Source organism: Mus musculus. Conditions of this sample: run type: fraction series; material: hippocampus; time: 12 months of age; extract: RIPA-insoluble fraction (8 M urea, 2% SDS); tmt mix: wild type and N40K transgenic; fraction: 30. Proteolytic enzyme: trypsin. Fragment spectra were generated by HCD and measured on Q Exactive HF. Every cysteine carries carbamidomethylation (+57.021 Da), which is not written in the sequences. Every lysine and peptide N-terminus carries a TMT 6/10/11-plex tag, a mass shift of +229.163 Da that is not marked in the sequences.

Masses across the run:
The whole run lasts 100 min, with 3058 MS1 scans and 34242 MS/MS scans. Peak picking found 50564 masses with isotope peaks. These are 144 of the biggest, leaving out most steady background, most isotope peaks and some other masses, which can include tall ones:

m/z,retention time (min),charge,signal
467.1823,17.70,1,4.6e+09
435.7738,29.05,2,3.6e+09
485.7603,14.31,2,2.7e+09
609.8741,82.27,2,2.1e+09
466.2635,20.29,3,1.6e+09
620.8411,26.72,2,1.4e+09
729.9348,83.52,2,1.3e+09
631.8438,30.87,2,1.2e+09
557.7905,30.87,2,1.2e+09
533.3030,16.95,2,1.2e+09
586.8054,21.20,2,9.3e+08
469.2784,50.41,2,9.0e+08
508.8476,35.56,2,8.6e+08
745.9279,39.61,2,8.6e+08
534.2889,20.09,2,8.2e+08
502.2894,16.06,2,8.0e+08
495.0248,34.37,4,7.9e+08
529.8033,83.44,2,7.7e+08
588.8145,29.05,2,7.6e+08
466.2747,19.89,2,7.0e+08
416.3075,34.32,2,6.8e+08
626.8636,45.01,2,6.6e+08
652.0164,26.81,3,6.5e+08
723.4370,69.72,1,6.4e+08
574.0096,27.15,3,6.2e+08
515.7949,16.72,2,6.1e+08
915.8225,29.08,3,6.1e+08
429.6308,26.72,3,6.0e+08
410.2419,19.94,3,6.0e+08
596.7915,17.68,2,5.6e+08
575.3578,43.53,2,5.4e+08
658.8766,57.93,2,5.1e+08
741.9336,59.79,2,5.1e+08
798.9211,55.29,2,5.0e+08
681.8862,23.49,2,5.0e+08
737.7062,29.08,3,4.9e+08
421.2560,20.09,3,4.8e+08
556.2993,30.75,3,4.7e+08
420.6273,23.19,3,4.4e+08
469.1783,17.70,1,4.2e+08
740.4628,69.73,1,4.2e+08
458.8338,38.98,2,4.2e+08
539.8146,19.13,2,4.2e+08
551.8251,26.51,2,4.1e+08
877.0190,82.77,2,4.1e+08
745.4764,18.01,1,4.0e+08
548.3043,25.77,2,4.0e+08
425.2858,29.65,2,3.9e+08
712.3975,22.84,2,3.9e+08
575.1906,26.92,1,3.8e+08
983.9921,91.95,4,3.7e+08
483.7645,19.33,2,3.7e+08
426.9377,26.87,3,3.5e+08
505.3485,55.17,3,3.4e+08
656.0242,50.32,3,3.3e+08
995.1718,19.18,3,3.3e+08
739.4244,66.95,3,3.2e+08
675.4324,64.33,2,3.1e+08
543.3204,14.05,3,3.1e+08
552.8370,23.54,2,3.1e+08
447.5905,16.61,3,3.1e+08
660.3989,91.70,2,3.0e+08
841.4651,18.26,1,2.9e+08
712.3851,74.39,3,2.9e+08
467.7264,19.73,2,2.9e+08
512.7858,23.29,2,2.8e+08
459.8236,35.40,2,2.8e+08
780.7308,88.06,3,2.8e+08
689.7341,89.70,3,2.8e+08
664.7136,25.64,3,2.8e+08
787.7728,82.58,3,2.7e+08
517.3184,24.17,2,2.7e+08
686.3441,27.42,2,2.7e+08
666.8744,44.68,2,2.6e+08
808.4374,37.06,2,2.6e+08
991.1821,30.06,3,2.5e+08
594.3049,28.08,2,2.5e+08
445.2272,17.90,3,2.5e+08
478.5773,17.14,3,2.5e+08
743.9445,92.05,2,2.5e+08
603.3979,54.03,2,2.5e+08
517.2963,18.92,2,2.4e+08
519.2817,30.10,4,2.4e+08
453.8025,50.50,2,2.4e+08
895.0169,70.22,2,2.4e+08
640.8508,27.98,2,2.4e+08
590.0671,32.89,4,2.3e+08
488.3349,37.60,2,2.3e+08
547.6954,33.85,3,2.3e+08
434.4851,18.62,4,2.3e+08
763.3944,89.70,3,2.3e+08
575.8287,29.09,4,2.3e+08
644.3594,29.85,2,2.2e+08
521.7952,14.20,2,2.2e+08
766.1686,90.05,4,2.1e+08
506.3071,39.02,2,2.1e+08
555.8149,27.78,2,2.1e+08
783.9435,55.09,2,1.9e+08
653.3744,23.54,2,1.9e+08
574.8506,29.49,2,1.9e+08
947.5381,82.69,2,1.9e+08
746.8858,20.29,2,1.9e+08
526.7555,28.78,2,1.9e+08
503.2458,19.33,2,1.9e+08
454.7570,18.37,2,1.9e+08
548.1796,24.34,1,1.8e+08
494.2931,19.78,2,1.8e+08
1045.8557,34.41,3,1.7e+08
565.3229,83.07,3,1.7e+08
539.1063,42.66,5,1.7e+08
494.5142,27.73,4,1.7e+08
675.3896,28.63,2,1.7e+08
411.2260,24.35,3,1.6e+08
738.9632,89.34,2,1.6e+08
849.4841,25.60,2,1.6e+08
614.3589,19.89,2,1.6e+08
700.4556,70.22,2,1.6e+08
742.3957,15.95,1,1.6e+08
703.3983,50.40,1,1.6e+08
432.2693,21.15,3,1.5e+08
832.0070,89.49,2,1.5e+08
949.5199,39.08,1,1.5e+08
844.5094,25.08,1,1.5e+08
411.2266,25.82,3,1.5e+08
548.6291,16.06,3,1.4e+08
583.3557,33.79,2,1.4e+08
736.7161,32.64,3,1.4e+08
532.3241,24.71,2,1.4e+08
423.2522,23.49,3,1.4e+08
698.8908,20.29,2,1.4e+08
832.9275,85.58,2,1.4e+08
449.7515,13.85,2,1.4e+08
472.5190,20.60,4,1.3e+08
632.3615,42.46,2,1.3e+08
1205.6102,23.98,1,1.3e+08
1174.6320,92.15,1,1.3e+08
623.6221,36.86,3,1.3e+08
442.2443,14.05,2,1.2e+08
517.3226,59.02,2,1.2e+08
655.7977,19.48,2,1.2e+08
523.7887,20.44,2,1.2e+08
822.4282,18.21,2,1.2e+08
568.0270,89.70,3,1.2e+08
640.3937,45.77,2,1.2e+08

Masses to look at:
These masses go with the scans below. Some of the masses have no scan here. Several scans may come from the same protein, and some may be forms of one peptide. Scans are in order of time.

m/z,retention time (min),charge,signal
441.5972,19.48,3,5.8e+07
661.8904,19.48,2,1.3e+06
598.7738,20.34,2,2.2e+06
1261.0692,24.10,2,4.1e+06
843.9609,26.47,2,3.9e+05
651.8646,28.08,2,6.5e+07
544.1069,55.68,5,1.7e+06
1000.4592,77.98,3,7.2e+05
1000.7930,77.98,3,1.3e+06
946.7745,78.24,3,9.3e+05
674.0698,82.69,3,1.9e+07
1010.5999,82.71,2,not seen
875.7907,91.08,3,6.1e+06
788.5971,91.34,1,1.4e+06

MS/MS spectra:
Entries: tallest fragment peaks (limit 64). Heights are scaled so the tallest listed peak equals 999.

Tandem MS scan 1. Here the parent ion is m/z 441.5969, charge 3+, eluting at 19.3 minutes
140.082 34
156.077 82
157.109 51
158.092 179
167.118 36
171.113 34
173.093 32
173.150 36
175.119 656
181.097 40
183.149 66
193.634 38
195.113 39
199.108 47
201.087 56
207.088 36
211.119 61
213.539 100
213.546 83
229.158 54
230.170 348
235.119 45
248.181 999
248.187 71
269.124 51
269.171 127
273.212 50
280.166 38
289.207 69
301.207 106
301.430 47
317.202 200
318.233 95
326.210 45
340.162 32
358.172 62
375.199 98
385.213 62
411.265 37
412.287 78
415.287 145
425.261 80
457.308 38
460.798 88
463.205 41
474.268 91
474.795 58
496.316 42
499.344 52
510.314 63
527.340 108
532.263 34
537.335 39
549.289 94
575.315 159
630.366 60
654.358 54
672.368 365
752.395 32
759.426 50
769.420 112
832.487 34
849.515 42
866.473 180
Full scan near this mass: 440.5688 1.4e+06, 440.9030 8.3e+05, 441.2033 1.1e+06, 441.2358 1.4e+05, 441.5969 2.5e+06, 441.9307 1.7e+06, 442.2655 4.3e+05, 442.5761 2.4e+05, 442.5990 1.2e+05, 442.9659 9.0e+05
First choice: ARPPPTVAER
Estimated probability: 99%
Interpreted peaks:
157.109: y1-H2O
158.092: y1-NH3
167.118: int PP-CO
171.113: int VA
173.093: int AE-CO
175.119: y1
181.097: int PT-H2O
195.113: int PP
199.108: int PT
201.087: int AE
229.158: b2++
230.170: tag ion
269.171: b3-NH3++
273.212: a1
301.207: b1
317.202: b4-H2O++
326.210: b4++
358.172: y3-NH3
375.199: y3
385.213: y7++
425.261: b6++
457.308: b2
474.268: y4
474.795: b7++
510.314: b8++
537.335: b3-NH3
575.315: y5
654.358: y6-H2O
672.368: y6
752.395: y7-NH3
769.420: y7
832.487: b6-NH3
849.515: b6
866.473: y8

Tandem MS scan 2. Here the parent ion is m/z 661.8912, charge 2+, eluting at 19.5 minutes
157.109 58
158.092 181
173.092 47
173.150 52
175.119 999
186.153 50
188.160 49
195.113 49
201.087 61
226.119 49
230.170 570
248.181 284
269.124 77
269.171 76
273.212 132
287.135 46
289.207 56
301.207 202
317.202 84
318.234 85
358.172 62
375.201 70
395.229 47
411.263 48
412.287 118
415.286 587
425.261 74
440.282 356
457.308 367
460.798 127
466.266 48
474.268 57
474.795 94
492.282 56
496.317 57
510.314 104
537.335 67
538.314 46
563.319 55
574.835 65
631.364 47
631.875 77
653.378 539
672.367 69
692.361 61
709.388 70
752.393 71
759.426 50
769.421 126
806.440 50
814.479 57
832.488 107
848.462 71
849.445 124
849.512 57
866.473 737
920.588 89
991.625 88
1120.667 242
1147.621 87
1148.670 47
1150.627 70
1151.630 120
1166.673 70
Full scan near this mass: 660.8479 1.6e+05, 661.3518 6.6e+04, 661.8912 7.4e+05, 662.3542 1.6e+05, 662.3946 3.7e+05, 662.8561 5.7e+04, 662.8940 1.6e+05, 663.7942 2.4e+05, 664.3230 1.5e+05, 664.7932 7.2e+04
The same neutral mass as scan 1, at another charge and at about the same time. Shared peaks include scan 1's b7++, b8++, y1, y3, y4, y6, y7 and y8.
First choice: ARPPPTVAER
Estimated probability: 99%
Interpreted peaks:
157.109: y1-H2O
158.092: y1-NH3
173.092: int AE-CO
175.119: y1
195.113: int PP
201.087: int AE
230.170: tag ion
273.212: a1
287.135: y2-NH3
301.207: b1
358.172: y3-NH3
375.201: y3
395.229: int PPTV
425.261: b6++
440.282: b2-NH3
457.308: b2
466.266: int PPTVA
474.268: y4
474.795: b7++
492.282: int PPPTV
510.314: b8++
537.335: b3-NH3
563.319: int PPPTVA
574.835: b9++
653.378: p-NH3++
672.367: y6
752.393: y7-NH3
769.421: y7
832.488: b6-NH3
848.462: y8-H2O
849.445: y8-NH3
849.512: b6
866.473: y8
1120.667: a9
1148.670: b9

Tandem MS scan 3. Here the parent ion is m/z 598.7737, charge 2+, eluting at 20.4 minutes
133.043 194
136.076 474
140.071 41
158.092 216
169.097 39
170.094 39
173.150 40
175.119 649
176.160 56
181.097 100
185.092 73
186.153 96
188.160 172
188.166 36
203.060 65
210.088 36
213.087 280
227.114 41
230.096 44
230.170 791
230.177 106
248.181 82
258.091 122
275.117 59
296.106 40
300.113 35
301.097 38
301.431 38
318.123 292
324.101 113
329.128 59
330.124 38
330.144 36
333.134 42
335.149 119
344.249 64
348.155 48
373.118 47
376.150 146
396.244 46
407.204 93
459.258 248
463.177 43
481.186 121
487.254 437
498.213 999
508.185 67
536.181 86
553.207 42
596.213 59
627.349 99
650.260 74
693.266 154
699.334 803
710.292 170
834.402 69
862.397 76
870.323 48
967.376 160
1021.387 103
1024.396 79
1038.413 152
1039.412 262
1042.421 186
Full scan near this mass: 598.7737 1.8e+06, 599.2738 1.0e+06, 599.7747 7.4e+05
First choice: PCPDYCR
Estimated probability: 95%
Interpreted peaks:
133.043: imm. C(cam)
136.076: imm. Y
158.092: y1-NH3
175.119: y1
185.092: int PD-CO
213.087: int PD
230.096: int CP-CO
230.170: tag ion
258.091: int CP
296.106: int YC-CO
318.123: y2-NH3
324.101: int YC
335.149: y2
373.118: int CPD
376.150: int PDY
459.258: a2
481.186: y3-NH3
487.254: b2
498.213: y3
536.181: int CPDY
596.213: y4-NH3
693.266: y5-NH3
699.334: b4
710.292: y5
834.402: a5
862.397: b5
870.323: y6

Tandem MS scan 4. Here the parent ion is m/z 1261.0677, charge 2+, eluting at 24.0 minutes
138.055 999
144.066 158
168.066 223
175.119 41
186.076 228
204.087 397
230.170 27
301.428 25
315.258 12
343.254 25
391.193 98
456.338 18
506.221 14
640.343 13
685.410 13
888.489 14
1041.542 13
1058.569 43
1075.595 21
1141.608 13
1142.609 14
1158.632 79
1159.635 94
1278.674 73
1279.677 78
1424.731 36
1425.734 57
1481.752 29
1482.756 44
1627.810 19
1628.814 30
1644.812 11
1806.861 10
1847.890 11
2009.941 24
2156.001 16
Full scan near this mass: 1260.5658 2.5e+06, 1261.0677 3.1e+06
First choice: LLN[Glycan:HexNAc4Hex3Fuc1]DSER at M+1
Estimated probability: 90%
Interpreted peaks:
138.055: HexNAc fragment
144.066: HexNAc fragment
168.066: HexNAc-2H2O
175.119: y1
186.076: HexNAc-H2O
204.087: HexNAc
230.170: tag ion
315.258: a1
343.254: b1
391.193: y3
456.338: b2
506.221: y4
685.410: b4
1075.595: Y0
1278.674: Y1
1279.677: Y1 isotope
1424.731: Y1+Fuc
1425.734: Y1+Fuc isotope
1481.752: Y2
1482.756: Y2 isotope
1627.810: Y2+Fuc
1628.814: Y2+Fuc isotope

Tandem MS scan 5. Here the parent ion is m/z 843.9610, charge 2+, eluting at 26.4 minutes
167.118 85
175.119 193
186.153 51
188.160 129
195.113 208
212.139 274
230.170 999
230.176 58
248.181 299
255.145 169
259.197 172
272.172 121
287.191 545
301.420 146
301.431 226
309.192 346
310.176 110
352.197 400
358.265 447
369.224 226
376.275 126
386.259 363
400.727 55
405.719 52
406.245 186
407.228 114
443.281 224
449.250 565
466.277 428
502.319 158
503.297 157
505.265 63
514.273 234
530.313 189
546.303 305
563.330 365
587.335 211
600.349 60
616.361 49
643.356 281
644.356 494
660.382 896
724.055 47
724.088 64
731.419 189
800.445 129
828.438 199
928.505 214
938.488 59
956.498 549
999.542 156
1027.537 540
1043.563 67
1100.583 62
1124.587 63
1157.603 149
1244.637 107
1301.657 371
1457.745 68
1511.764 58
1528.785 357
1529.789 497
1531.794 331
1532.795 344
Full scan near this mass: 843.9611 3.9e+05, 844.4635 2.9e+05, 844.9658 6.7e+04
First choice: GVGSGGPSQAPPPPPR
Estimated probability: 99%
Interpreted peaks:
167.118: int PP-CO
175.119: y1
195.113: int PP
230.170: tag ion
255.145: y2-NH3
259.197: a1
272.172: y2
287.191: b1
352.197: y3-NH3
358.265: a2
369.224: y3
386.259: b2
443.281: b3
449.250: y4-NH3
466.277: y4
502.319: a4
530.313: b4
546.303: y5-NH3
563.330: y5
587.335: b5
616.361: a6
643.356: y6-NH3
644.356: b6
660.382: y6
731.419: y7
800.445: a8
828.438: b8
928.505: y9-H2O
938.488: b9-H2O
956.498: b9
999.542: a10
1027.537: b10
1043.563: y10
1100.583: y11
1124.587: b11
1157.603: y12
1244.637: y13
1301.657: y14

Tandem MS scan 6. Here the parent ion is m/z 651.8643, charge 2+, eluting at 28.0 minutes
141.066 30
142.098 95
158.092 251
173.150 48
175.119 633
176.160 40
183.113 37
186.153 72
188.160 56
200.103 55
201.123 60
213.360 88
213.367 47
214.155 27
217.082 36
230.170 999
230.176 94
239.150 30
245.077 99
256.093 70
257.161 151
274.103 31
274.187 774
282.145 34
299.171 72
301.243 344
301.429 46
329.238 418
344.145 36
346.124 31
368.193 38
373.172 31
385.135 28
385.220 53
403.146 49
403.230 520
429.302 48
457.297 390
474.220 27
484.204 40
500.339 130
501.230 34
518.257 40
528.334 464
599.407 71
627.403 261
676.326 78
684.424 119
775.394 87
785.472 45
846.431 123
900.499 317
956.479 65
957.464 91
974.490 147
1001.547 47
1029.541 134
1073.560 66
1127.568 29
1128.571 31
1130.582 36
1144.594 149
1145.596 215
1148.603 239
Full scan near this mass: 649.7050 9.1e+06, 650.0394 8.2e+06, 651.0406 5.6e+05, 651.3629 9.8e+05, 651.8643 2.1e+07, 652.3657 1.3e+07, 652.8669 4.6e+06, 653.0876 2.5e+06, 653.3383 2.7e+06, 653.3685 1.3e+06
First choice: VQAVGTDEVR
Estimated probability: 99%
Interpreted peaks:
158.092: y1-NH3
175.119: y1
200.103: int QA
217.082: int TD
230.170: tag ion
245.077: int DE
256.093: int GTD-H2O
257.161: y2-NH3
274.103: int GTD
274.187: y2
299.171: int QAV
301.243: a1
329.238: b1
344.145: int DEV
346.124: int TDE
373.172: int VGTD
385.220: y3-H2O
403.146: int GTDE
403.230: y3
429.302: a2
457.297: b2
500.339: a3
501.230: y4-NH3
518.257: y4
528.334: b3
599.407: a4
627.403: b4
676.326: y6
684.424: b5
775.394: y7
785.472: b6
846.431: y8
900.499: b7
956.479: y9-H2O
957.464: y9-NH3
974.490: y9
1001.547: a8
1029.541: b8

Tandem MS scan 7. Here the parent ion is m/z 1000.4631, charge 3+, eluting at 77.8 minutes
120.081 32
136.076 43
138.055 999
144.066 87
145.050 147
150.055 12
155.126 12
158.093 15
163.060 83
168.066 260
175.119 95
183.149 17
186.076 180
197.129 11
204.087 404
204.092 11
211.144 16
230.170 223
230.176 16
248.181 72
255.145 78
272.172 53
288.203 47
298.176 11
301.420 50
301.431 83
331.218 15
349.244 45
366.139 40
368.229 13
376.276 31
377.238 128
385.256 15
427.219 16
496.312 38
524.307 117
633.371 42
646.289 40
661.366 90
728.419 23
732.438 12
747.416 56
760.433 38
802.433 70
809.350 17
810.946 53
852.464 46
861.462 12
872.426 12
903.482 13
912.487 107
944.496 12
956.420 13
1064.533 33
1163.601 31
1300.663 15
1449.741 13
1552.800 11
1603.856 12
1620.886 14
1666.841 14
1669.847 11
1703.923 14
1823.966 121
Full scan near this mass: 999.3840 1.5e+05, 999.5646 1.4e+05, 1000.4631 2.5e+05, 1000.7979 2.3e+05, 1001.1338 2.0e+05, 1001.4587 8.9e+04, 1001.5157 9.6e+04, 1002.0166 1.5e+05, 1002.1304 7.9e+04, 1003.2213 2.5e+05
First choice: FFHVN[Glycan:HexNAc2Hex6]GSAFLPR
Estimated probability: 90%
Interpreted peaks:
120.081: imm. F
138.055: HexNAc fragment
144.066: HexNAc fragment
158.093: y1-NH3
168.066: HexNAc-2H2O
175.119: y1
183.149: int LP-CO
186.076: HexNAc-H2O
204.087: HexNAc
211.144: int LP
230.170: tag ion
255.145: y2-NH3
272.172: y2
349.244: a1
366.139: HexHexNAc
368.229: y3-NH3
377.238: b1
385.256: y3
496.312: a2
524.307: b2
633.371: a3
661.366: b3
732.438: a4
747.416: y7
760.433: b4
810.946: Y0++
861.462: y8
912.487: Y1++
1620.886: Y0
1823.966: Y1

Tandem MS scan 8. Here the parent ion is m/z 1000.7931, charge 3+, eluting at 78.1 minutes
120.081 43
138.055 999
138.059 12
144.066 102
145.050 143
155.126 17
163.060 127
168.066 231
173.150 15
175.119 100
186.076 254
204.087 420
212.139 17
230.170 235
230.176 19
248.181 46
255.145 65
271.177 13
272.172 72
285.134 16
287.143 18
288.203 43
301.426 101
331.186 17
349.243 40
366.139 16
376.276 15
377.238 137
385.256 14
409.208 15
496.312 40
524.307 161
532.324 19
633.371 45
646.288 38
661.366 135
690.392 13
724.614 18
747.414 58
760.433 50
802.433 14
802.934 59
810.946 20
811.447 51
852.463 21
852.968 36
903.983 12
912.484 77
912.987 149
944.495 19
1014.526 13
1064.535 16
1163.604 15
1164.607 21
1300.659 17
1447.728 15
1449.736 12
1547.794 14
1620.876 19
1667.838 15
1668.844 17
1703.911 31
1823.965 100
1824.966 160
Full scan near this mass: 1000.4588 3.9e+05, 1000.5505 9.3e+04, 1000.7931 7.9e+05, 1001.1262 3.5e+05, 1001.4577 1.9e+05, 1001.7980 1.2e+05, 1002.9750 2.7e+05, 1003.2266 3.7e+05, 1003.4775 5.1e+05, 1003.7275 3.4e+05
First choice: FFHVN[Glycan:HexNAc2Hex6]GSAFLPR at M+1
Estimated probability: 90%
Interpreted peaks:
120.081: imm. F
138.055: HexNAc fragment
144.066: HexNAc fragment
168.066: HexNAc-2H2O
175.119: y1
186.076: HexNAc-H2O
204.087: HexNAc
230.170: tag ion
255.145: y2-NH3
272.172: y2
285.134: int FH
331.186: b3++
349.243: a1
366.139: HexHexNAc
377.238: b1
385.256: y3
496.312: a2
524.307: b2
532.324: y4
633.371: a3
661.366: b3
690.392: y6
747.414: y7
760.433: b4
810.946: Y0++
811.447: Y0++ isotope
912.484: Y1++
912.987: Y1++ isotope
1620.876: Y0
1823.965: Y1
1824.966: Y1 isotope

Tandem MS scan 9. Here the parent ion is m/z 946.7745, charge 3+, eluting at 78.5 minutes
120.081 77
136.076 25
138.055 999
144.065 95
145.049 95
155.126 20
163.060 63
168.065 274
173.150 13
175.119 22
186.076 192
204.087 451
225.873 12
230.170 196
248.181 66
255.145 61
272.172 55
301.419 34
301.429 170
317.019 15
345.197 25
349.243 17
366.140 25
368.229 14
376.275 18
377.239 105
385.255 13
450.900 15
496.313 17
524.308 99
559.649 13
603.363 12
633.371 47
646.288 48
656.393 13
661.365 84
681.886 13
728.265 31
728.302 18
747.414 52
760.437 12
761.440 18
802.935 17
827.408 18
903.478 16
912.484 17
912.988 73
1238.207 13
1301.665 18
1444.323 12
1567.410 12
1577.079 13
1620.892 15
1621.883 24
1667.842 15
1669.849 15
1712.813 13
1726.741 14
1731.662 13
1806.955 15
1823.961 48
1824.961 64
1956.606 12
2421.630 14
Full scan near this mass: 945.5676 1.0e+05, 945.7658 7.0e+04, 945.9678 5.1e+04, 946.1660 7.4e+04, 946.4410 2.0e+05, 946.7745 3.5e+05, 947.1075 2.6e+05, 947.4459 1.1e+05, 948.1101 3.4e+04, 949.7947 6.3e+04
First choice: FFHVN[Glycan:HexNAc2Hex5]GSAFLPR at M+1
Estimated probability: 90%
Interpreted peaks:
120.081: imm. F
138.055: HexNAc fragment
144.065: HexNAc fragment
168.065: HexNAc-2H2O
175.119: y1
186.076: HexNAc-H2O
204.087: HexNAc
230.170: tag ion
255.145: y2-NH3
272.172: y2
349.243: a1
366.140: HexHexNAc
368.229: y3-NH3
377.239: b1
385.255: y3
496.313: a2
524.308: b2
603.363: y5
633.371: a3
661.365: b3
747.414: y7
760.437: b4
761.440: b4 isotope
912.484: Y1++
912.988: Y1++ isotope
1620.892: Y0
1621.883: Y0 isotope
1823.961: Y1
1824.961: Y1 isotope

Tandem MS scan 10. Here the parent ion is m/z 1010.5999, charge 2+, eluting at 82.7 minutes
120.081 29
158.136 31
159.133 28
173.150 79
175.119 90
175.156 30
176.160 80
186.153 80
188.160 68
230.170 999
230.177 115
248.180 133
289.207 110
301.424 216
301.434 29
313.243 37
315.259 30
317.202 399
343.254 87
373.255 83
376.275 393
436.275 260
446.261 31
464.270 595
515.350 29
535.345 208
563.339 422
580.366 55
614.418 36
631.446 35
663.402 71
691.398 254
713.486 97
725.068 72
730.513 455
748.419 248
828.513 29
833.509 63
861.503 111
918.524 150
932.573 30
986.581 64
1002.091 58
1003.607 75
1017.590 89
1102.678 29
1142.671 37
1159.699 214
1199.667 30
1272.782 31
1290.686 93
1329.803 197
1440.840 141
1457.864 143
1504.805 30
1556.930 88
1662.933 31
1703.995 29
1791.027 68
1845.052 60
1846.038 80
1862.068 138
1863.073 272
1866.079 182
First choice: SFVQGLGVASDVVRK
Estimated probability: 99%
Interpreted peaks:
120.081: imm. F
230.170: tag ion
289.207: a1
317.202: b1
376.275: y1
436.275: a2
446.261: b2-H2O
464.270: b2
515.350: y2-NH3
535.345: a3
563.339: b3
614.418: y3-NH3
631.446: y3
663.402: a4
691.398: b4
713.486: y4-NH3
730.513: y4
748.419: b5
828.513: y5-NH3
833.509: a6
861.503: b6
918.524: b7
932.573: y6
986.581: y7-NH3
1002.091: p-NH3++
1003.607: y7
1017.590: b8
1102.678: y8
1142.671: y9-NH3
1159.699: y9
1272.782: y10
1290.686: b11
1329.803: y11
1440.840: y12-NH3
1457.864: y12
1556.930: y13
1703.995: y14

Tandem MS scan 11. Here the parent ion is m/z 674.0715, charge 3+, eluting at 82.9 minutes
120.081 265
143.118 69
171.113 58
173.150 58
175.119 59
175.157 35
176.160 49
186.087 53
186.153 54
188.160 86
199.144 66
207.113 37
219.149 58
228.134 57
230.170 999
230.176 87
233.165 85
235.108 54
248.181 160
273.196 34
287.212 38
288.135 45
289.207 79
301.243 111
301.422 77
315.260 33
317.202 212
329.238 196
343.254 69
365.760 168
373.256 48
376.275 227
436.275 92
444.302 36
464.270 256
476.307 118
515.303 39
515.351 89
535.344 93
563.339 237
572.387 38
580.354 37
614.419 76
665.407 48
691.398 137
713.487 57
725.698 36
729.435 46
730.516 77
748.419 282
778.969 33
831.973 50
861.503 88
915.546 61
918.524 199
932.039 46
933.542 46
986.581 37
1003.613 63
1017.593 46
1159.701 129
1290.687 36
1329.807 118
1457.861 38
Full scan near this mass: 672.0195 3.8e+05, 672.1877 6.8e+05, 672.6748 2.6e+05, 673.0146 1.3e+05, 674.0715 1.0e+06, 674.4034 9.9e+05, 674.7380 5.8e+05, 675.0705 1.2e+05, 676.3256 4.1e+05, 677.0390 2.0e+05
The same neutral mass as scan 10, at another charge and at about the same time. The peaks in common include scan 10's b8, b11, y1, y4, y7, y9, y11 and y12.
First choice: SFVQGLGVASDVVRK
Estimated probability: 99%
Interpreted peaks:
120.081: imm. F
143.118: int GL-CO
171.113: int GL
186.087: int QG
199.144: int VV
228.134: int VQ
230.170: tag ion
289.207: a1
317.202: b1
365.760: y4++
376.275: y1
436.275: a2
464.270: b2
515.351: y2-NH3
535.344: a3
563.339: b3
580.354: y9++
614.419: y3-NH3
665.407: y11++
691.398: b4
713.487: y4-NH3
729.435: y12++
730.516: y4
748.419: b5
778.969: y13++
861.503: b6
915.546: y6-NH3
918.524: b7
986.581: y7-NH3
1003.613: y7
1017.593: b8
1159.701: y9
1290.687: b11
1329.807: y11
1457.861: y12

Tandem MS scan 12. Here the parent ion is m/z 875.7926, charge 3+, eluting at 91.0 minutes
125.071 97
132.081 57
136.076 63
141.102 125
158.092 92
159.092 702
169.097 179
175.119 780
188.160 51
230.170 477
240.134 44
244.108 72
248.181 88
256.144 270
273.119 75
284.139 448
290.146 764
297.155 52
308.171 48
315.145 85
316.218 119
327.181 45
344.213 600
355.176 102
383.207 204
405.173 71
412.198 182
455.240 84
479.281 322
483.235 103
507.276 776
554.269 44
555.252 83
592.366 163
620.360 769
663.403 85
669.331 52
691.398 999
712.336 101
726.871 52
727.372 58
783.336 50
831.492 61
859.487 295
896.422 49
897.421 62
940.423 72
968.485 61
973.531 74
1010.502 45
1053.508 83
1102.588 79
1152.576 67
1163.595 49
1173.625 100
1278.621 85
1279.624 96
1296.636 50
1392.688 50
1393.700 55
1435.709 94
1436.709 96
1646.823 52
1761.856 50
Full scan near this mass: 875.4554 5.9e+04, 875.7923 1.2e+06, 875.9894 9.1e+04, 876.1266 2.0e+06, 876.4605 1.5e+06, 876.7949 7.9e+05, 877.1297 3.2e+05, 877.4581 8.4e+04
First choice: NYLAPAWGAPWVINNPARDDR
Estimated probability: 99%
Interpreted peaks:
136.076: imm. Y
141.102: int AP-CO
158.092: y1-NH3
159.092: imm. W
169.097: int AP
175.119: y1
230.170: tag ion
240.134: int APA
244.108: int WG
256.144: int PW-CO
273.119: y2-NH3
284.139: int PW
290.146: y2
315.145: int AWG
316.218: a1
344.213: b1
355.176: int PAW
383.207: int PWV
405.173: y3
412.198: int PAWG
479.281: a2
483.235: int PAWGA
507.276: b2
555.252: int PARDD
592.366: a3
620.360: b3
663.403: a4
691.398: b4
712.336: y6-NH3
726.871: y12++
727.372: y12++ isotope
831.492: a6
859.487: b6
940.423: y8-NH3
1053.508: y9-NH3
1102.588: b8
1152.576: y10-NH3
1173.625: b9
1435.709: y12-NH3
1436.709: y12-NH3 isotope

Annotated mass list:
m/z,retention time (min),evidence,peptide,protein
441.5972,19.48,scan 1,ARPPPTVAER,Btbd17
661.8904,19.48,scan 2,ARPPPTVAER,Btbd17
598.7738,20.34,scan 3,PCPDYCR,Gpc1
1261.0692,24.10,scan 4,LLN[Glycan:HexNAc4Hex3Fuc1]DSER at M+1,Gpc1
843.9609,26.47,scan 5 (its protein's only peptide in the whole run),GVGSGGPSQAPPPPPR,Rusc2 (rests on one peptide)
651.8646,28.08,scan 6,VQAVGTDEVR,Btbd17
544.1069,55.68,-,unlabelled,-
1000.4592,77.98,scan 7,FFHVN[Glycan:HexNAc2Hex6]GSAFLPR,Btbd17
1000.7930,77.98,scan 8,FFHVN[Glycan:HexNAc2Hex6]GSAFLPR at M+1,Btbd17
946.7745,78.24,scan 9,FFHVN[Glycan:HexNAc2Hex5]GSAFLPR at M+1,Btbd17
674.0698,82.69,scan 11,SFVQGLGVASDVVRK,Gpc1
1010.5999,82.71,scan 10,SFVQGLGVASDVVRK,Gpc1
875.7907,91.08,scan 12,NYLAPAWGAPWVINNPARDDR,Btbd17
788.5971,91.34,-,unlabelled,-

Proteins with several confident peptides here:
- Scans 1, 2, 6, 7, 8, 9 and 12: 4 peptides of BTB/POZ domain-containing protein 17 (Btbd17, Q9DB72). These scans cover residues 69-78, 241-250 and 303-335 of its 478 residues.
- Scans 3, 4, 10 and 11: 3 peptides of Glypican-1 (Gpc1, Q9QZF2). These scans cover residues 114-120, 221-235 and 266-272 of its 557 residues.